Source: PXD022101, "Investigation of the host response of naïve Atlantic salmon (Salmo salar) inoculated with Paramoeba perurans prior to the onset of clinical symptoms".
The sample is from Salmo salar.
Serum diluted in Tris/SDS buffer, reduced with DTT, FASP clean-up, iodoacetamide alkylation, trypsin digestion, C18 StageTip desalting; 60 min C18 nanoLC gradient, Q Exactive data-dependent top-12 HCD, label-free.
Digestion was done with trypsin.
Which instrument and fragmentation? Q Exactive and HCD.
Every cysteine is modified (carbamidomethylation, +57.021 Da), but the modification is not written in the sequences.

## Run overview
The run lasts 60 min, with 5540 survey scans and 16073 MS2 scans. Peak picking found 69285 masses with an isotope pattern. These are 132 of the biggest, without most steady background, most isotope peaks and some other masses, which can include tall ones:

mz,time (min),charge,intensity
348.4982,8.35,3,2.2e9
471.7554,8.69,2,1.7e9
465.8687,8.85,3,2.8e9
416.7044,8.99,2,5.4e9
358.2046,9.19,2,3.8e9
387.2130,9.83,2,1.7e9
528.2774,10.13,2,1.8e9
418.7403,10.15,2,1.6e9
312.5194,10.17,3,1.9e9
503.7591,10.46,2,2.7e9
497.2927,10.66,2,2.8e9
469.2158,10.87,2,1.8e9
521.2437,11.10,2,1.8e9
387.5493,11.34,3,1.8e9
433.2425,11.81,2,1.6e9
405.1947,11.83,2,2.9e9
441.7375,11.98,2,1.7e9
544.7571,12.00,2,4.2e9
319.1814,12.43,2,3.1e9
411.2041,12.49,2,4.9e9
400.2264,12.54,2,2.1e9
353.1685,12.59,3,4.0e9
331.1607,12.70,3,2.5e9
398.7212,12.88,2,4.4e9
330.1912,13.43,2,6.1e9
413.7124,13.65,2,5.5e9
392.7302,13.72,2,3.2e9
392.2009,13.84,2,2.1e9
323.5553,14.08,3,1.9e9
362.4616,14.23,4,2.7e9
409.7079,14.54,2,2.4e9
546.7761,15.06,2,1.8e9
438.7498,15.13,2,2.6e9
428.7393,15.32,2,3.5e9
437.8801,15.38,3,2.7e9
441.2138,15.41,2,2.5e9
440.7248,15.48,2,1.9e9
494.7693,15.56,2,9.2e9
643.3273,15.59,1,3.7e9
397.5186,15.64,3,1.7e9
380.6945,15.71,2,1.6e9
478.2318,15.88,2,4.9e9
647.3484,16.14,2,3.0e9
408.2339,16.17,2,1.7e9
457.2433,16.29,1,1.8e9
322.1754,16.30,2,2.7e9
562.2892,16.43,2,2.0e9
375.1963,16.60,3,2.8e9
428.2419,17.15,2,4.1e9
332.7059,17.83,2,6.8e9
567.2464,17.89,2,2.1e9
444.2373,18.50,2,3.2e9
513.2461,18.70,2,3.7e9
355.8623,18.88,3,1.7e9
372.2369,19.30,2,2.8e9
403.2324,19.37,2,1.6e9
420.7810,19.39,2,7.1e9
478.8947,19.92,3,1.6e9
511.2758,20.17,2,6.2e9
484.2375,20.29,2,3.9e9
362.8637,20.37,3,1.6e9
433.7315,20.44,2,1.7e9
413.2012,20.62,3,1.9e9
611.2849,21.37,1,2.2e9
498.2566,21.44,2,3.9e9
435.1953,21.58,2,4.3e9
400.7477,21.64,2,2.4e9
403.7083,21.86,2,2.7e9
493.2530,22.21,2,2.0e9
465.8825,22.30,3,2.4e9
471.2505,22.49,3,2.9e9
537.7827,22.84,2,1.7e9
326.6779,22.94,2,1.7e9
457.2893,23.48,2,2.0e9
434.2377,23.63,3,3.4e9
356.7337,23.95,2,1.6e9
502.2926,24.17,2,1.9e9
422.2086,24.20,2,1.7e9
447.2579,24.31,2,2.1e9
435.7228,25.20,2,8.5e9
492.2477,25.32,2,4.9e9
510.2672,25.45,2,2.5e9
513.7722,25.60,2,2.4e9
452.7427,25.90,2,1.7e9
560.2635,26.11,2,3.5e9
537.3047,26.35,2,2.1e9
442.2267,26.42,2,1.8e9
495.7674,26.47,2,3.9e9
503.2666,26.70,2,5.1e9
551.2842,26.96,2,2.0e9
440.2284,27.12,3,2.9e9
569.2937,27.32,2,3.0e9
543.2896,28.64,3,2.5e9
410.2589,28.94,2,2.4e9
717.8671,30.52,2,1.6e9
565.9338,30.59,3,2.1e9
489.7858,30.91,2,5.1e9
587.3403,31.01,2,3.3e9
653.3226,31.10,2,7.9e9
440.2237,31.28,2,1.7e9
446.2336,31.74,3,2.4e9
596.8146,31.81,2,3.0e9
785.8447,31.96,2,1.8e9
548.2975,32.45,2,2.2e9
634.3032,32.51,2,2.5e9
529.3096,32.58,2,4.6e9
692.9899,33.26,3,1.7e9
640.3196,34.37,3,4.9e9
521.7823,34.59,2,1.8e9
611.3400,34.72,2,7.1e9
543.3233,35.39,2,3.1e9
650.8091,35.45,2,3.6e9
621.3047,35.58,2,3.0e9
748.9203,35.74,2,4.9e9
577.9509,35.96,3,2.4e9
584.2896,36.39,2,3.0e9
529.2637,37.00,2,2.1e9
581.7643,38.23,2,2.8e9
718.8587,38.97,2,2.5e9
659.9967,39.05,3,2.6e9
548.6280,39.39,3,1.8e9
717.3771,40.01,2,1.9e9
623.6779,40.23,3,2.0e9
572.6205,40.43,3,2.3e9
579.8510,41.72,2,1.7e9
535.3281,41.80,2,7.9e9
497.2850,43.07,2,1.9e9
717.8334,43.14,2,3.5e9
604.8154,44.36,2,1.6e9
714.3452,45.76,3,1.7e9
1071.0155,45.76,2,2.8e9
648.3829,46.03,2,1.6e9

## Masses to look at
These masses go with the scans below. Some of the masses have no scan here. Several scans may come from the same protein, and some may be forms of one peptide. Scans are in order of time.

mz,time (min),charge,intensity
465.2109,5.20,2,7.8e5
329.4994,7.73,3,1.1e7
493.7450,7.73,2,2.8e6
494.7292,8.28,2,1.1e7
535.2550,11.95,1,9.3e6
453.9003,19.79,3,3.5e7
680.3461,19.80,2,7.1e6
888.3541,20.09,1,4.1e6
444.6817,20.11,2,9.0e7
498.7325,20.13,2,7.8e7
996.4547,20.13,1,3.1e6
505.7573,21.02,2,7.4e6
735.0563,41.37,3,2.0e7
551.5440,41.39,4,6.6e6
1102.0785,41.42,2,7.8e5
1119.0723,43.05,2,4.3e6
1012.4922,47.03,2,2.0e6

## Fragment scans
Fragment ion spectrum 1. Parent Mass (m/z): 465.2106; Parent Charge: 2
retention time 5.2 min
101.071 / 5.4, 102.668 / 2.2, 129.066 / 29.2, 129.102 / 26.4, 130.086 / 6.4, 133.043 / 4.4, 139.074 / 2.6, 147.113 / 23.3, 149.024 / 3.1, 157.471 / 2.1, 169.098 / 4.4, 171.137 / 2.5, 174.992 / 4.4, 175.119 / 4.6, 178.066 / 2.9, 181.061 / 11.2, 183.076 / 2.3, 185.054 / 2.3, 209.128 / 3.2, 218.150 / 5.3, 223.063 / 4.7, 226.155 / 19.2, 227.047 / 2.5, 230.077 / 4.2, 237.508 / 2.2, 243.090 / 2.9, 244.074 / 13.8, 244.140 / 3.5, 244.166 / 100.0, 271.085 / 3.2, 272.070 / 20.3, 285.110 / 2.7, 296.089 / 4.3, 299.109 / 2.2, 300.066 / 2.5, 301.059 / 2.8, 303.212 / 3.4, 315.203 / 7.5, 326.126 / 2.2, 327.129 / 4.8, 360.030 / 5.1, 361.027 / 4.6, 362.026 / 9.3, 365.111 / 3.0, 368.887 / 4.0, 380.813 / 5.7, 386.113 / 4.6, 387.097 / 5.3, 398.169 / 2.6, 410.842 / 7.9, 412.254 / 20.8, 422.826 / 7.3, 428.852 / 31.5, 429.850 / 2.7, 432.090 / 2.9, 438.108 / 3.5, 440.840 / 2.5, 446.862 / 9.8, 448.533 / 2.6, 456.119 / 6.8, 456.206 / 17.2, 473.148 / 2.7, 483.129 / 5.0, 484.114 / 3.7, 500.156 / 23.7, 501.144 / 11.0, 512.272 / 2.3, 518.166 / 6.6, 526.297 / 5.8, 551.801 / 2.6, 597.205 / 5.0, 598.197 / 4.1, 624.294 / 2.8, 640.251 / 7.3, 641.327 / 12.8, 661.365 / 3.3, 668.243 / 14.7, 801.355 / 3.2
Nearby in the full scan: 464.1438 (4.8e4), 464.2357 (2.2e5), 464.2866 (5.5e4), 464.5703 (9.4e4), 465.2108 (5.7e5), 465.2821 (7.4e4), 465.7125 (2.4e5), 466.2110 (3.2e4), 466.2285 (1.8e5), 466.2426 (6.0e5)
Potential peptides:
- QCDNPAPK, 99%
What each peak is: 147.113 = y1 | 244.166 = y2 | 315.203 = y3 | 412.254 = y4 | 526.297 = y5 | 641.327 = y6 | 801.355 = y7 | 518.166 = b4 | 129.102 = y1-H2O | 130.086 = y1-NH3 | 226.155 = y2-H2O | 624.294 = y6-NH3 | 271.085 = b2-H2O | 272.070 = b2-NH3 | 386.113 = b3-H2O | 387.097 = b3-NH3 | 500.156 = b4-H2O | 501.144 = b4-NH3 | 597.205 = b5-H2O | 598.197 = b5-NH3 | 668.243 = b6-H2O | 101.071 = a1 | 456.206 = p-H2O++ | 169.098 = internal-PA | 230.077 = internal-DN | 327.129 = internal-DNP | 398.169 = internal-DNPA | 133.043 = Imm-C(cam)

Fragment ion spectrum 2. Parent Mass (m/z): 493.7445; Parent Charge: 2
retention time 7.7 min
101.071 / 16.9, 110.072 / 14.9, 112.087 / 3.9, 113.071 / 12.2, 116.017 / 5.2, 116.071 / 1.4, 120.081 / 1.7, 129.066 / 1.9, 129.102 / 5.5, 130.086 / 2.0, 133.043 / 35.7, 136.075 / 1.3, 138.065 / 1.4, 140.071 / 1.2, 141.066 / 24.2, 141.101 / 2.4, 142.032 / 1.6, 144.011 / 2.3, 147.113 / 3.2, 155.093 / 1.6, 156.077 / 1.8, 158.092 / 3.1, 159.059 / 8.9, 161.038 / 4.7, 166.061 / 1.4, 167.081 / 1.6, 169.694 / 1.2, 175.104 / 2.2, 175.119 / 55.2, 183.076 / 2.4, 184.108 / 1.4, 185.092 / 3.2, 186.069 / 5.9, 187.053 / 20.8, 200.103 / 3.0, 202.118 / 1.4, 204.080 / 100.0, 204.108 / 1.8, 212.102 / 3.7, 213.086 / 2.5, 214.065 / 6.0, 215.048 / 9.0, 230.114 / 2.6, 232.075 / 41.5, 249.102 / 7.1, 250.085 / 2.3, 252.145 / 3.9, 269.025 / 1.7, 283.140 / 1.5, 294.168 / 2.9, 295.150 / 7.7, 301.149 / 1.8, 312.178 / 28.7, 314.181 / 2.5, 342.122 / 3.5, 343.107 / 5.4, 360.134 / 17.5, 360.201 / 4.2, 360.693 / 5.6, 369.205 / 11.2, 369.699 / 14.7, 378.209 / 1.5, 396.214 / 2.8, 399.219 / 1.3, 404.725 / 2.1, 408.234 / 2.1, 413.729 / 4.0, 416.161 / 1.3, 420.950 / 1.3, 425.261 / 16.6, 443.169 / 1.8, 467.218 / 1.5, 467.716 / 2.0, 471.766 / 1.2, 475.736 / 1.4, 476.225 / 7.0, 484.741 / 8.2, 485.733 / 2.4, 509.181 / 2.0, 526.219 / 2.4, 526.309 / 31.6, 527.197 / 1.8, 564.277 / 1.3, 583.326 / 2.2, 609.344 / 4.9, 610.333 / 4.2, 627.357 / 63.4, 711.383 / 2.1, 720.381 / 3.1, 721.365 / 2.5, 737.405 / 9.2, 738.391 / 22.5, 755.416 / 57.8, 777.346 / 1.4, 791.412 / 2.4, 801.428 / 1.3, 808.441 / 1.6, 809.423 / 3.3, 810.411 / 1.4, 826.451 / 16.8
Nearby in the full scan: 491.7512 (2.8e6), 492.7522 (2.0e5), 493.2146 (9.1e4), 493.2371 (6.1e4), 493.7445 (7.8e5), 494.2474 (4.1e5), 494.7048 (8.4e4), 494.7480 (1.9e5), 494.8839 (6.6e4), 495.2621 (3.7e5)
Potential peptides:
- CAQTTIHR, 99%
What each peak is: 175.119 = y1 | 312.178 = y2 | 425.261 = y3 | 526.309 = y4 | 627.357 = y5 | 314.181 = y5++ | 755.416 = y6 | 378.209 = y6++ | 826.451 = y7 | 413.729 = y7++ | 232.075 = b2 | 360.134 = b3 | 158.092 = y1-NH3 | 294.168 = y2-H2O | 295.150 = y2-NH3 | 408.234 = y3-NH3 | 609.344 = y5-H2O | 610.333 = y5-NH3 | 737.405 = y6-H2O | 738.391 = y6-NH3 | 369.205 = y6-H2O++ | 369.699 = y6-NH3++ | 808.441 = y7-H2O | 809.423 = y7-NH3 | 404.725 = y7-H2O++ | 214.065 = b2-H2O | 342.122 = b3-H2O | 343.107 = b3-NH3 | 443.169 = b4-H2O | 133.043 = a1 | 204.080 = a2 | 484.741 = p-H2O++ | 200.103 = internal-AQ | 202.118 = internal-QT-CO | 212.102 = internal-QT-H2O | 230.114 = internal-QT | 283.140 = internal-AQT-H2O | 301.149 = internal-AQT | 101.071 = Imm-Q | 110.072 = Imm-H | 112.087 = Imm-R-NH3

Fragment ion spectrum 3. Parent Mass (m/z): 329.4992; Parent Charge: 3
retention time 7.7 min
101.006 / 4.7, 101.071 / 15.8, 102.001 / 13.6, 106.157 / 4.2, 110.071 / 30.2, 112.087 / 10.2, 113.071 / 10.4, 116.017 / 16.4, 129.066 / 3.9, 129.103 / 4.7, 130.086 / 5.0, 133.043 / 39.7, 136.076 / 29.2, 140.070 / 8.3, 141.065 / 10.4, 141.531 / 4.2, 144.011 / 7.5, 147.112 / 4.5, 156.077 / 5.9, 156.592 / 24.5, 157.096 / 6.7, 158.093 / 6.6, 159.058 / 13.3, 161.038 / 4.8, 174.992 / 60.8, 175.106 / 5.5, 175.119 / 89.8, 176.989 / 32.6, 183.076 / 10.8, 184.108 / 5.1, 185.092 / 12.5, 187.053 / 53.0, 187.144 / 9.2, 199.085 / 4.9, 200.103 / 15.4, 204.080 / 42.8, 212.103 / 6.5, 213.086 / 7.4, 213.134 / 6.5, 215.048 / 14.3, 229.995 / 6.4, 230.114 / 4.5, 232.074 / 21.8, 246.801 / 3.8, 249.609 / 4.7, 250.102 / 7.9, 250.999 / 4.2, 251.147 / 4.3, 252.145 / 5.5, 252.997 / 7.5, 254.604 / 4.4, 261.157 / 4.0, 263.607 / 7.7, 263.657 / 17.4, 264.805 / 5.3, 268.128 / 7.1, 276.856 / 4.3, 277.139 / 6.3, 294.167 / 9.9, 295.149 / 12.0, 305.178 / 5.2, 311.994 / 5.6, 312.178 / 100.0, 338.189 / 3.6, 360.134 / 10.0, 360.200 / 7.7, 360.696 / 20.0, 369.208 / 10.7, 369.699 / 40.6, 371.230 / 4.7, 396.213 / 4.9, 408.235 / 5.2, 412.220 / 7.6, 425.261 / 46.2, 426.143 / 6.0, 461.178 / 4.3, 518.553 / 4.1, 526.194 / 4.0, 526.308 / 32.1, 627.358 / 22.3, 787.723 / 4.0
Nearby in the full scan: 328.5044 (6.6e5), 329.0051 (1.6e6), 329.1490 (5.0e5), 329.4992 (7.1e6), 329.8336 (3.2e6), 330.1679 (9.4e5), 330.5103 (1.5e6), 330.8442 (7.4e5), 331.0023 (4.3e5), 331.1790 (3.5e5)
Same neutral mass as scan 2, in a different charge state and at about the same time. Shared peaks include that scan's b2, b3, y1, y2, y3, y4 and y5.
Potential peptides:
- CAQTTIHR, 99%
What each peak is: 175.119 = y1 | 312.178 = y2 | 156.592 = y2++ | 425.261 = y3 | 213.134 = y3++ | 526.308 = y4 | 263.657 = y4++ | 627.358 = y5 | 232.074 = b2 | 360.134 = b3 | 461.178 = b4 | 158.093 = y1-NH3 | 294.167 = y2-H2O | 295.149 = y2-NH3 | 408.235 = y3-NH3 | 305.178 = y5-H2O++ | 369.208 = y6-H2O++ | 369.699 = y6-NH3++ | 133.043 = a1 | 204.080 = a2 | 200.103 = internal-AQ | 212.103 = internal-QT-H2O | 230.114 = internal-QT | 101.071 = Imm-Q | 110.071 = Imm-H | 112.087 = Imm-R-NH3 | 157.096 = y2++ 13C

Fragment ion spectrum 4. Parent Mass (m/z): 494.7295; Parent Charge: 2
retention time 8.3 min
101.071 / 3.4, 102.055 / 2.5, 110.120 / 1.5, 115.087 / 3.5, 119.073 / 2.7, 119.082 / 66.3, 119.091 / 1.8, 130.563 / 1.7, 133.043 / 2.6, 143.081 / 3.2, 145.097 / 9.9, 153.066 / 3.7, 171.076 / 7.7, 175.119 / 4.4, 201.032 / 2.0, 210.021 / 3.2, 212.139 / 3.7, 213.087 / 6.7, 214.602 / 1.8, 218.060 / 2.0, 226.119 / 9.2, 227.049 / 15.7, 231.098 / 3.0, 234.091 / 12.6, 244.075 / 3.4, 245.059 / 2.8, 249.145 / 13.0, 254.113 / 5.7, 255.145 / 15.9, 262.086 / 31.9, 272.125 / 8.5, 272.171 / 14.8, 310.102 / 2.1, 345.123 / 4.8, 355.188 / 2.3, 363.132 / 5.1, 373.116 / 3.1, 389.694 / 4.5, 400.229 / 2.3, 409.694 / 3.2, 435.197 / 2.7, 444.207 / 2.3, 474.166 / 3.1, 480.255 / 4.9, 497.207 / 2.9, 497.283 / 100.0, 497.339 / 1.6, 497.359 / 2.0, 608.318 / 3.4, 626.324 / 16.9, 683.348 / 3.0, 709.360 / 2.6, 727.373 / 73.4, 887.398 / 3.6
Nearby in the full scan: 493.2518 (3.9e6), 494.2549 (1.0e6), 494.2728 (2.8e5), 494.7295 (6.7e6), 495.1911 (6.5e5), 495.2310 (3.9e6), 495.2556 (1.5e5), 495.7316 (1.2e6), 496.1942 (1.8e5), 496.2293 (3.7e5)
Potential peptides:
- TCTEPQPR, 99%
What each peak is: 175.119 = y1 | 272.171 = y2 | 400.229 = y3 | 497.283 = y4 | 249.145 = y4++ | 626.324 = y5 | 727.373 = y6 | 887.398 = y7 | 444.207 = y7++ | 262.086 = b2 | 363.132 = b3 | 255.145 = y2-NH3 | 480.255 = y4-NH3 | 608.318 = y5-H2O | 709.360 = y6-H2O | 355.188 = y6-H2O++ | 435.197 = y7-H2O++ | 244.075 = b2-H2O | 345.123 = b3-H2O | 474.166 = b4-H2O | 234.091 = a2 | 213.087 = internal-TE-H2O | 226.119 = internal-PQ | 231.098 = internal-TE | 101.071 = Imm-Q | 102.055 = Imm-E | 133.043 = Imm-C(cam)

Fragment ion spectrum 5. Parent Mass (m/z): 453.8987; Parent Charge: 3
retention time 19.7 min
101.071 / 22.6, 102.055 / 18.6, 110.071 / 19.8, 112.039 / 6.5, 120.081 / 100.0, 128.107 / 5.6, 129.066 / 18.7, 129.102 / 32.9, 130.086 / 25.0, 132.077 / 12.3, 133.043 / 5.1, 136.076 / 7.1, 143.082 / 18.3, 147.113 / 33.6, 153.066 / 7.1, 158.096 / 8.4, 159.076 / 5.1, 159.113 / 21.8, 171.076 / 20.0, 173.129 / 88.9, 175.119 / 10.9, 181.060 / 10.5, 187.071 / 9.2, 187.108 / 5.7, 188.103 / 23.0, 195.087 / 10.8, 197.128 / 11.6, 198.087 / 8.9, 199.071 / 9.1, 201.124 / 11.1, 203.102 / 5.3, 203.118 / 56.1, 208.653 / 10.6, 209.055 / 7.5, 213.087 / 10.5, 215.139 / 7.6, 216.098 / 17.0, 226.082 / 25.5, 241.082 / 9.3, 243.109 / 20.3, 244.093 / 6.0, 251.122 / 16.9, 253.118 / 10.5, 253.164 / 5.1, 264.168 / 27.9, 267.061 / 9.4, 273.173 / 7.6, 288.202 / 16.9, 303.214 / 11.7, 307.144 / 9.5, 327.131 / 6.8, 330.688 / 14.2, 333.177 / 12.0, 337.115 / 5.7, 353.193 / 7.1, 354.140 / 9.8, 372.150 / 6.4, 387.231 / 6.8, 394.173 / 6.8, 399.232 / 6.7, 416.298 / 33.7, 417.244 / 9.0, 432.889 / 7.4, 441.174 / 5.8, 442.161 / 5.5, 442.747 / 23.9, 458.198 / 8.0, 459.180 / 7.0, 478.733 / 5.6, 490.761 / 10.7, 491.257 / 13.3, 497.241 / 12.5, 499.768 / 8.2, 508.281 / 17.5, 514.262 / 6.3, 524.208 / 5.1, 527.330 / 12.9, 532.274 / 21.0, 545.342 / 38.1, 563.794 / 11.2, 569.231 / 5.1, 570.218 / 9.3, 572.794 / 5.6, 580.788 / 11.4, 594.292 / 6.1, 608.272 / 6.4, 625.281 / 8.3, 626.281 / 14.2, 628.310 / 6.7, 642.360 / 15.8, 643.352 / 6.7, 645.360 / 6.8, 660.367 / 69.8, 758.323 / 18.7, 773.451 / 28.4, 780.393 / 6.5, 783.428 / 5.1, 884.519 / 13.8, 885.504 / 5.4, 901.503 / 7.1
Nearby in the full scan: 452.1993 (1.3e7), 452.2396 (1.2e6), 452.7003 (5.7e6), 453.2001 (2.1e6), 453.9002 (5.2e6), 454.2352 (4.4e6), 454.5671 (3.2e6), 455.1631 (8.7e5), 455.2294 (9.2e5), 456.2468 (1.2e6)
Potential peptides:
- NTENQLDELRK, 99%
What each peak is: 147.113 = y1 | 303.214 = y2 | 416.298 = y3 | 208.653 = y3++ | 545.342 = y4 | 273.173 = y4++ | 660.367 = y5 | 330.688 = y5++ | 773.451 = y6 | 387.231 = y6++ | 901.503 = y7 | 508.281 = y8++ | 572.794 = y9++ | 216.098 = b2 | 459.180 = b4 | 129.102 = y1-H2O | 130.086 = y1-NH3 | 527.330 = y4-H2O | 264.168 = y4-H2O++ | 642.360 = y5-H2O | 442.747 = y7-NH3++ | 499.768 = y8-NH3++ | 563.794 = y9-H2O++ | 198.087 = b2-H2O | 199.071 = b2-NH3 | 327.131 = b3-H2O | 441.174 = b4-H2O | 442.161 = b4-NH3 | 569.231 = b5-H2O | 570.218 = b5-NH3 | 188.103 = a2 | 354.140 = internal-ENQ-H2O | 372.150 = internal-ENQ | 399.232 = internal-ELR | 514.262 = internal-DELR | 101.071 = Imm-Q | 102.055 = Imm-E

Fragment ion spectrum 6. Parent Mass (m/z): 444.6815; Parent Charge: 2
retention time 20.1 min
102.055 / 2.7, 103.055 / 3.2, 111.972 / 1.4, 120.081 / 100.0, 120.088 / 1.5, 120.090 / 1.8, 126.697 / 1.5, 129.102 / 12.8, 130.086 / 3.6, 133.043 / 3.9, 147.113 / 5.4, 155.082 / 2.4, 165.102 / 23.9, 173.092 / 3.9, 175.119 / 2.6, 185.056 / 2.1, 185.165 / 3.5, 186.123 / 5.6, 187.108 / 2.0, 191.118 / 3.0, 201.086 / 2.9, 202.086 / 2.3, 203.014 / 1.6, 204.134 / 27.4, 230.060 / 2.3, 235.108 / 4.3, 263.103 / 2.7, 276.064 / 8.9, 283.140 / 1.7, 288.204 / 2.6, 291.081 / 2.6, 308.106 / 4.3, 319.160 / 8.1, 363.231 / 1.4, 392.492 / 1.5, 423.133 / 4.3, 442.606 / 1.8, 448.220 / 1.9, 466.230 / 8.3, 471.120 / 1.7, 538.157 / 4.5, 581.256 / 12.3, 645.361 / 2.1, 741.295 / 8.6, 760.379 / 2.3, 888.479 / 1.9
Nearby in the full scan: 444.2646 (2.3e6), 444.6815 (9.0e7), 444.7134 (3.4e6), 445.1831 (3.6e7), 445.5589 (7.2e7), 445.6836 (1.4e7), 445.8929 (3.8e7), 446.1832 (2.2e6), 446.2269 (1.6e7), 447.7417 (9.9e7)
Potential peptides:
- FCDFDGK, 99%
What each peak is: 147.113 = y1 | 204.134 = y2 | 319.160 = y3 | 466.230 = y4 | 581.256 = y5 | 308.106 = b2 | 423.133 = b3 | 129.102 = y1-H2O | 130.086 = y1-NH3 | 186.123 = y2-H2O | 187.108 = y2-NH3 | 448.220 = y4-H2O | 235.108 = internal-DF-CO | 263.103 = internal-DF | 276.064 = internal-CD | 538.157 = internal-CDFD | 120.081 = Imm-F | 133.043 = Imm-C(cam)

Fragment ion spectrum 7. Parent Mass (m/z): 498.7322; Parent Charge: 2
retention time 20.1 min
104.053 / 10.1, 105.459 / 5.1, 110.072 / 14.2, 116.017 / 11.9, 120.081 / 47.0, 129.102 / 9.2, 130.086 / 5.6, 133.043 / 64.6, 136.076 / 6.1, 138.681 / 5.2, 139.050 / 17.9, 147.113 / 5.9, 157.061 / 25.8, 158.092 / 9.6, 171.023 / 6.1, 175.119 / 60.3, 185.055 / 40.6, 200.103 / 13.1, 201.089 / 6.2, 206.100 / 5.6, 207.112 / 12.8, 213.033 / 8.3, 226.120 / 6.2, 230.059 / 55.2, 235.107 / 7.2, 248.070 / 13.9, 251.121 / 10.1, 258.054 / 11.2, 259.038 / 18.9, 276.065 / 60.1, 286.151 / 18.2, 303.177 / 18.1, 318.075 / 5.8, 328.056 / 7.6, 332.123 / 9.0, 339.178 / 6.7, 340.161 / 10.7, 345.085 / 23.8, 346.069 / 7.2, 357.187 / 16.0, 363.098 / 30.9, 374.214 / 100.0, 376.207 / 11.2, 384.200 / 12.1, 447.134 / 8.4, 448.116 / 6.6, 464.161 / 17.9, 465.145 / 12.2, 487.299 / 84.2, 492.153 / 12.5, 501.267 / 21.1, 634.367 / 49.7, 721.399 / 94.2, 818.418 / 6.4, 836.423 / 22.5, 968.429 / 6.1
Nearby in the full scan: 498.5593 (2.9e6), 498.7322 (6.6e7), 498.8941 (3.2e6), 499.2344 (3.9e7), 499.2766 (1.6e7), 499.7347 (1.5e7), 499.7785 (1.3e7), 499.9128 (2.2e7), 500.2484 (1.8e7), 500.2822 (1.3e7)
Potential peptides:
- CDSFIAQR, 99%
What each peak is: 175.119 = y1 | 303.177 = y2 | 374.214 = y3 | 487.299 = y4 | 634.367 = y5 | 721.399 = y6 | 836.423 = y7 | 276.065 = b2 | 363.098 = b3 | 158.092 = y1-NH3 | 286.151 = y2-NH3 | 357.187 = y3-NH3 | 818.418 = y7-H2O | 258.054 = b2-H2O | 345.085 = b3-H2O | 492.153 = b4-H2O | 133.043 = a1 | 248.070 = a2 | 200.103 = internal-AQ | 207.112 = internal-SF-CO | 235.107 = internal-SF | 120.081 = Imm-F

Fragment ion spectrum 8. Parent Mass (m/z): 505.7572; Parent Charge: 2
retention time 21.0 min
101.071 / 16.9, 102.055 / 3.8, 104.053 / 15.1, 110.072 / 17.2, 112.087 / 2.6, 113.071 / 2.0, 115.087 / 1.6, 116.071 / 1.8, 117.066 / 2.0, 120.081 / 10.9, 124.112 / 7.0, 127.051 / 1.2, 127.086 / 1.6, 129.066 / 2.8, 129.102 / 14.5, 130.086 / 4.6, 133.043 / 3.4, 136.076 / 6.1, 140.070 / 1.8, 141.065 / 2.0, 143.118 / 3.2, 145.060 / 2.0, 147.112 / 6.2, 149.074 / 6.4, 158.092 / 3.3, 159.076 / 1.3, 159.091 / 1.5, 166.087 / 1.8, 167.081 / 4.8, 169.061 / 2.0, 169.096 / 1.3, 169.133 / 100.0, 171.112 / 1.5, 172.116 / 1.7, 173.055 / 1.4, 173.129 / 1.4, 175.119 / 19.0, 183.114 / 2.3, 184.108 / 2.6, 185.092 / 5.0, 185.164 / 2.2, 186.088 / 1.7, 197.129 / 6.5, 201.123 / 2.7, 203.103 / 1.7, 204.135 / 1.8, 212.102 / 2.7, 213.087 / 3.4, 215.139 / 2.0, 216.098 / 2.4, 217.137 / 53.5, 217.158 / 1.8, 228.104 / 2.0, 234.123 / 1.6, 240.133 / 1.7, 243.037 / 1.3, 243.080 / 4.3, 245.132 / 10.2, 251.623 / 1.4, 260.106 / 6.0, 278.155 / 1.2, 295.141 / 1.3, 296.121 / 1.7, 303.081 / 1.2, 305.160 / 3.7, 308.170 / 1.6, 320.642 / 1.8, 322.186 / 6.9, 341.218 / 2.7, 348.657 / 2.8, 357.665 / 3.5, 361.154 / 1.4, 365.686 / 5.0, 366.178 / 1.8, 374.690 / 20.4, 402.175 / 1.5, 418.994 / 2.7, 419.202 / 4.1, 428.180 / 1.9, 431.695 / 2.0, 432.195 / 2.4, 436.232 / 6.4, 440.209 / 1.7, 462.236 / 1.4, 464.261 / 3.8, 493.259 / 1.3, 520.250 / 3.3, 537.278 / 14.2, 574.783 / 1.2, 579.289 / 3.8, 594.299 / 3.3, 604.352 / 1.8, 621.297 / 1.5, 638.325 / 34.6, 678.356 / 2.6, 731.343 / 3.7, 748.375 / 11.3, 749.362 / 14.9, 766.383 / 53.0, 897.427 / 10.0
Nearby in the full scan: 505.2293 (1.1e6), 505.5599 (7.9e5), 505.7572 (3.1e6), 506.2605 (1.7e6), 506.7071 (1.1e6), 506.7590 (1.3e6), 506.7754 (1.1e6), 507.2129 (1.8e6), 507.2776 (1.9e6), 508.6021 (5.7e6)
Potential peptides:
- LMQTTNFR, 99%
What each peak is: 175.119 = y1 | 322.186 = y2 | 436.232 = y3 | 537.278 = y4 | 638.325 = y5 | 766.383 = y6 | 897.427 = y7 | 245.132 = b2 | 158.092 = y1-NH3 | 305.160 = y2-NH3 | 419.202 = y3-NH3 | 520.250 = y4-NH3 | 621.297 = y5-NH3 | 748.375 = y6-H2O | 749.362 = y6-NH3 | 374.690 = y6-H2O++ | 440.209 = y7-H2O++ | 217.137 = a2 | 185.092 = internal-TT-H2O | 203.103 = internal-TT | 216.098 = internal-TN | 260.106 = internal-MQ | 361.154 = internal-MQT | 101.071 = Imm-Q | 104.053 = Imm-M | 112.087 = Imm-R-NH3 | 120.081 = Imm-F

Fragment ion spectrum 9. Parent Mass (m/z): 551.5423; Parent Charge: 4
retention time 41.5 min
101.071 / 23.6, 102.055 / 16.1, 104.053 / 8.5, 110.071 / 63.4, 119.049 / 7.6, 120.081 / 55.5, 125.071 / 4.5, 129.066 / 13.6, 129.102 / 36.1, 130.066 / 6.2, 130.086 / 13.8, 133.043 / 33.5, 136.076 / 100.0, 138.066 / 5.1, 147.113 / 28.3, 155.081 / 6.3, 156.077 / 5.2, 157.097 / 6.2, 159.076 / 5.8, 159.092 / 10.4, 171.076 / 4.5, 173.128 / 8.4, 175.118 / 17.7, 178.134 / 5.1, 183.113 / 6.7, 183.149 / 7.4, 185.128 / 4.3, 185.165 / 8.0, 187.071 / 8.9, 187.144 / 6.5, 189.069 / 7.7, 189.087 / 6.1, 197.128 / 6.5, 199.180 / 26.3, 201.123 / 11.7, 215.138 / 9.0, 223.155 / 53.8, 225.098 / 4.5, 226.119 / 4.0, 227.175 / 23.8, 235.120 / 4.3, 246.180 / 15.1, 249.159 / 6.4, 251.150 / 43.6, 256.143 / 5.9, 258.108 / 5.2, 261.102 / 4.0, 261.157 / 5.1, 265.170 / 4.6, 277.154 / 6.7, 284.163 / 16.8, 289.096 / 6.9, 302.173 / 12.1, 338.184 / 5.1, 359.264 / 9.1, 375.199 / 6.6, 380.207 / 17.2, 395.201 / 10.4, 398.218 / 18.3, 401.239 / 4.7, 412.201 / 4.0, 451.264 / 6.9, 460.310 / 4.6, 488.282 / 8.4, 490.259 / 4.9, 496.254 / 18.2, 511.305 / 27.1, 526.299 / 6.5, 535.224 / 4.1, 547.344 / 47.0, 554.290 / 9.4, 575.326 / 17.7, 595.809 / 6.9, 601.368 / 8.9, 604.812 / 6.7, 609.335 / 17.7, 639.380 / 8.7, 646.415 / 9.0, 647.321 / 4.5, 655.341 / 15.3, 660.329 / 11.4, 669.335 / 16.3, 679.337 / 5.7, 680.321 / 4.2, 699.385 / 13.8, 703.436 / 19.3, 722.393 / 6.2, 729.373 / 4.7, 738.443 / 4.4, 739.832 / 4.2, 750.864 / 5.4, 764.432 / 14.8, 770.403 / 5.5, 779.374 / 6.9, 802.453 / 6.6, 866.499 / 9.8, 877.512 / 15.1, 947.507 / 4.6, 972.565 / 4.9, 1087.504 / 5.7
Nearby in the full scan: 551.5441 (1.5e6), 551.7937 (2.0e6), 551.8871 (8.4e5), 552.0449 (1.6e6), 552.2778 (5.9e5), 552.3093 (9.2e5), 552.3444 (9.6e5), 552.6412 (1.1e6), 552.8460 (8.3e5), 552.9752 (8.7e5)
Potential peptides:
- HIFLPFSHQTEYGVSTLVK, 99%
What each peak is: 147.113 = y1 | 246.180 = y2 | 359.264 = y3 | 460.310 = y4 | 547.344 = y5 | 646.415 = y6 | 703.436 = y7 | 866.499 = y8 | 251.150 = b2 | 398.218 = b3 | 511.305 = b4 | 490.259 = b8++ | 554.290 = b9++ | 604.812 = b10++ | 669.335 = b11++ | 750.864 = b12++ | 779.374 = b13++ | 129.102 = y1-H2O | 130.086 = y1-NH3 | 265.170 = y5-H2O++ | 380.207 = b3-H2O | 595.809 = b10-H2O++ | 660.329 = b11-H2O++ | 223.155 = a2 | 157.097 = internal-GV | 171.076 = internal-ST-H2O | 187.144 = internal-TL-CO | 189.087 = internal-ST | 197.128 = internal-TL-H2O | 215.138 = internal-TL | 225.098 = internal-SH | 261.157 = internal-IF | 302.173 = internal-STL | 401.239 = internal-VSTL | 101.071 = Imm-Q | 102.055 = Imm-E | 110.071 = Imm-H | 120.081 = Imm-F | 136.076 = Imm-Y

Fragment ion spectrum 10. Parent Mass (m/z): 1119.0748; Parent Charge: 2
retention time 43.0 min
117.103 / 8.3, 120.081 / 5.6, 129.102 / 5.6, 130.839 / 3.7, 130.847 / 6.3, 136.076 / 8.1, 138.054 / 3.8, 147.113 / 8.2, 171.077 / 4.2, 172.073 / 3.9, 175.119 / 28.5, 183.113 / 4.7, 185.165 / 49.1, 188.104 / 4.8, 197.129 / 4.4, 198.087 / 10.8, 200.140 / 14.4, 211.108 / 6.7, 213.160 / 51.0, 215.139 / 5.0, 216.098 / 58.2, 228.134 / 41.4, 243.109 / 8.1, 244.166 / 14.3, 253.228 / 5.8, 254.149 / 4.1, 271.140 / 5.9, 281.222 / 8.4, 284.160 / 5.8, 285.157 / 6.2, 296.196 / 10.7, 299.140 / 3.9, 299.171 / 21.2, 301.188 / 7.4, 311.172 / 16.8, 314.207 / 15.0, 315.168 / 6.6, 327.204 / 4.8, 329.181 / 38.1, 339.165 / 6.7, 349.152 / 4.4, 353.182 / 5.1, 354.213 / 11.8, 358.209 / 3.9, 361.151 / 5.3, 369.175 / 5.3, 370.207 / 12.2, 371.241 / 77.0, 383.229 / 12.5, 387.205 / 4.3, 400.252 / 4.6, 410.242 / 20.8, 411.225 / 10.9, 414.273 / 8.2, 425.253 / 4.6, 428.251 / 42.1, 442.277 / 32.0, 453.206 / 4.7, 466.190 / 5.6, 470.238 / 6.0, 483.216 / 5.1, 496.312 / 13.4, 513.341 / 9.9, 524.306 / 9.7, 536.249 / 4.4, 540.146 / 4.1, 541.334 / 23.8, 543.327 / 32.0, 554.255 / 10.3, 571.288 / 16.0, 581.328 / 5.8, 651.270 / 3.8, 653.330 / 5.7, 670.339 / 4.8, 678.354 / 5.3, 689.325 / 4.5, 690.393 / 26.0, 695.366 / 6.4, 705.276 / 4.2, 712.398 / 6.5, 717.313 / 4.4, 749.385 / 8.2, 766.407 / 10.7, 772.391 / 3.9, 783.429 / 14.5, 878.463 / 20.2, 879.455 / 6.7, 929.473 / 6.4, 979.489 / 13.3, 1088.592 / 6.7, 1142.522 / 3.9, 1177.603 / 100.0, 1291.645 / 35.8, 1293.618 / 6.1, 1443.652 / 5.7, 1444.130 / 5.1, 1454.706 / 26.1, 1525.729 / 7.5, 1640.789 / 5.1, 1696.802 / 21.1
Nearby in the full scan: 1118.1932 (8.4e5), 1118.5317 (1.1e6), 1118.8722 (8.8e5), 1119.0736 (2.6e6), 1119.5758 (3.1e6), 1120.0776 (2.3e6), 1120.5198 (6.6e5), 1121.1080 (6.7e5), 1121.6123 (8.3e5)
Potential peptides:
- VITNIGNAYNPTTGMFTAPVR, 99%
What each peak is: 175.119 = y1 | 371.241 = y3 | 442.277 = y4 | 543.327 = y5 | 690.393 = y6 | 878.463 = y8 | 1177.603 = y11 | 1291.645 = y12 | 1454.706 = y13 | 1696.802 = y16 | 213.160 = b2 | 314.207 = b3 | 428.251 = b4 | 541.334 = b5 | 712.398 = b7 | 783.429 = b8 | 354.213 = y3-NH3 | 425.253 = y4-NH3 | 296.196 = b3-H2O | 410.242 = b4-H2O | 411.225 = b4-NH3 | 524.306 = b5-NH3 | 581.328 = b6-NH3 | 695.366 = b7-NH3 | 766.407 = b8-NH3 | 929.473 = b9-NH3 | 185.165 = a2 | 400.252 = a4 | 513.341 = a5 | 172.073 = internal-GN | 188.104 = internal-TN-CO | 197.129 = internal-PV | 198.087 = internal-TN-H2O | 200.140 = internal-NI-CO | 215.139 = internal-IT | 216.098 = internal-TN | 228.134 = internal-NI | 243.109 = internal-GNA | 285.157 = internal-NIG | 311.172 = internal-ITN-H2O | 329.181 = internal-ITN | 349.152 = internal-NAY | 120.081 = Imm-F | 136.076 = Imm-Y

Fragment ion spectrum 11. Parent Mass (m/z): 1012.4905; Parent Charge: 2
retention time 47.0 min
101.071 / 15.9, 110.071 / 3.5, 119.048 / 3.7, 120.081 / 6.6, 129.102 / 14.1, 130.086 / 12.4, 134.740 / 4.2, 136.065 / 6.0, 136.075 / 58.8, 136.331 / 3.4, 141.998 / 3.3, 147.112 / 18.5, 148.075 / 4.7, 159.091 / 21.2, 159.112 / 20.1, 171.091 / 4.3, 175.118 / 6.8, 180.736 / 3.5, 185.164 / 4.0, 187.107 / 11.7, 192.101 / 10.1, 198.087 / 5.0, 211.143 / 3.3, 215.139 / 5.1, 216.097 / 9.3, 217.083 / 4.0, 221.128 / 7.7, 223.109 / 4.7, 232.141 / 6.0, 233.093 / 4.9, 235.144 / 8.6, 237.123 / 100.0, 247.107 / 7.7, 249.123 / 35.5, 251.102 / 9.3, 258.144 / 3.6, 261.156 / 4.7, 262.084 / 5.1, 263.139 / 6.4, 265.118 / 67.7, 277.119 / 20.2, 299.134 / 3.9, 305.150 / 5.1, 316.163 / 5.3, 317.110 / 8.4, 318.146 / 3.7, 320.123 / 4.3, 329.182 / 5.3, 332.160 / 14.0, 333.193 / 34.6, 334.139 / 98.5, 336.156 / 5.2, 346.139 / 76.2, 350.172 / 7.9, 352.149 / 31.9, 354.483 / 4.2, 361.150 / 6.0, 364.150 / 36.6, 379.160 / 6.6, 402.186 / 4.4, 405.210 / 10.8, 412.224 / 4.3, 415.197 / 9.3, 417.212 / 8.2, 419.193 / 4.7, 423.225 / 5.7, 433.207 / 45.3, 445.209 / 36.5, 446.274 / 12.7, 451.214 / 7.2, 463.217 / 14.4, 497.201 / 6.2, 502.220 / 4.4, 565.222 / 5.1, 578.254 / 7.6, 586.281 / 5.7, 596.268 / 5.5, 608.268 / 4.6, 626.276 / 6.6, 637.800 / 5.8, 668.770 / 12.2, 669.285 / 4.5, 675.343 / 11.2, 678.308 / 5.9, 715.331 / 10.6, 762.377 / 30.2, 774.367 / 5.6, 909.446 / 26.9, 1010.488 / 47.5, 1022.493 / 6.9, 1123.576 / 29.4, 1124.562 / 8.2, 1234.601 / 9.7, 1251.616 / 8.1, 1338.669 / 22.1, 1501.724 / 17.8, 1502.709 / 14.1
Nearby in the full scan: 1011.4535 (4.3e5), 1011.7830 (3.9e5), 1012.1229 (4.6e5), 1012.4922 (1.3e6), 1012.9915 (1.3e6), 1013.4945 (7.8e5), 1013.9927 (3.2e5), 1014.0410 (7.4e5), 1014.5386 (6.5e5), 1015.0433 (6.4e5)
Potential peptides: unidentified

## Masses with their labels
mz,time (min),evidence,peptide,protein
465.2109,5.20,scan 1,QCDNPAPK,Properdin-like (A0A1S3MDI6)
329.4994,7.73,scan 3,CAQTTIHR,Properdin-like (A0A1S3MDI6)
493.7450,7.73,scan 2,CAQTTIHR,Properdin-like (A0A1S3MDI6)
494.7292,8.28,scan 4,TCTEPQPR,Properdin-like (A0A1S3MDI6)
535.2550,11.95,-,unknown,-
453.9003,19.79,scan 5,NTENQLDELRK,Complement C1q-like protein 2 (A0A1S3PIR5)
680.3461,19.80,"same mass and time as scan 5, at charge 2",NTENQLDELRK,Complement C1q-like protein 2 (A0A1S3PIR5)
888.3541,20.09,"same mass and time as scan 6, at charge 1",FCDFDGK,Properdin-like (A0A1S3MDI6)
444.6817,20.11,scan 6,FCDFDGK,Properdin-like (A0A1S3MDI6)
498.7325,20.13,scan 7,CDSFIAQR,Apolipoprotein B-100 (A0A1S3M854)
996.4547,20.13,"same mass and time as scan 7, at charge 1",CDSFIAQR,Apolipoprotein B-100 (A0A1S3M854)
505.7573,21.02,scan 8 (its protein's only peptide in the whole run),LMQTTNFR,Glycerol-3-phosphate dehydrogenase [NAD(+)] (Q98SJ9) (rests on one peptide)
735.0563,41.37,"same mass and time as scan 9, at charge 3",HIFLPFSHQTEYGVSTLVK,Apolipoprotein B-100 (A0A1S3M854)
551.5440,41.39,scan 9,HIFLPFSHQTEYGVSTLVK,Apolipoprotein B-100 (A0A1S3M854)
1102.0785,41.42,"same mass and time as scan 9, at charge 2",HIFLPFSHQTEYGVSTLVK,Apolipoprotein B-100 (A0A1S3M854)
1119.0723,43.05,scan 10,VITNIGNAYNPTTGMFTAPVR,Complement C1q-like protein 2 (A0A1S3PIR5)
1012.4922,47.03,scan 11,unknown,-

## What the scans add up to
- Scans 1, 2, 3, 4 and 6: 4 peptides of Properdin-like (LOC106572045, A0A1S3MDI6). These scans cover residues 101-108, 155-162, 277-284 and 368-374 of its 449 residues.
- Scans 5 and 10: 2 peptides of Complement C1q-like protein 2 (LOC106585649, A0A1S3PIR5). These scans cover residues 92-102 and 139-159 of its 246 residues.
- Scans 7 and 9: 2 peptides of Apolipoprotein B-100 (LOC106571178, A0A1S3M854). These scans cover residues 201-208 and 254-272 of its 3313 residues.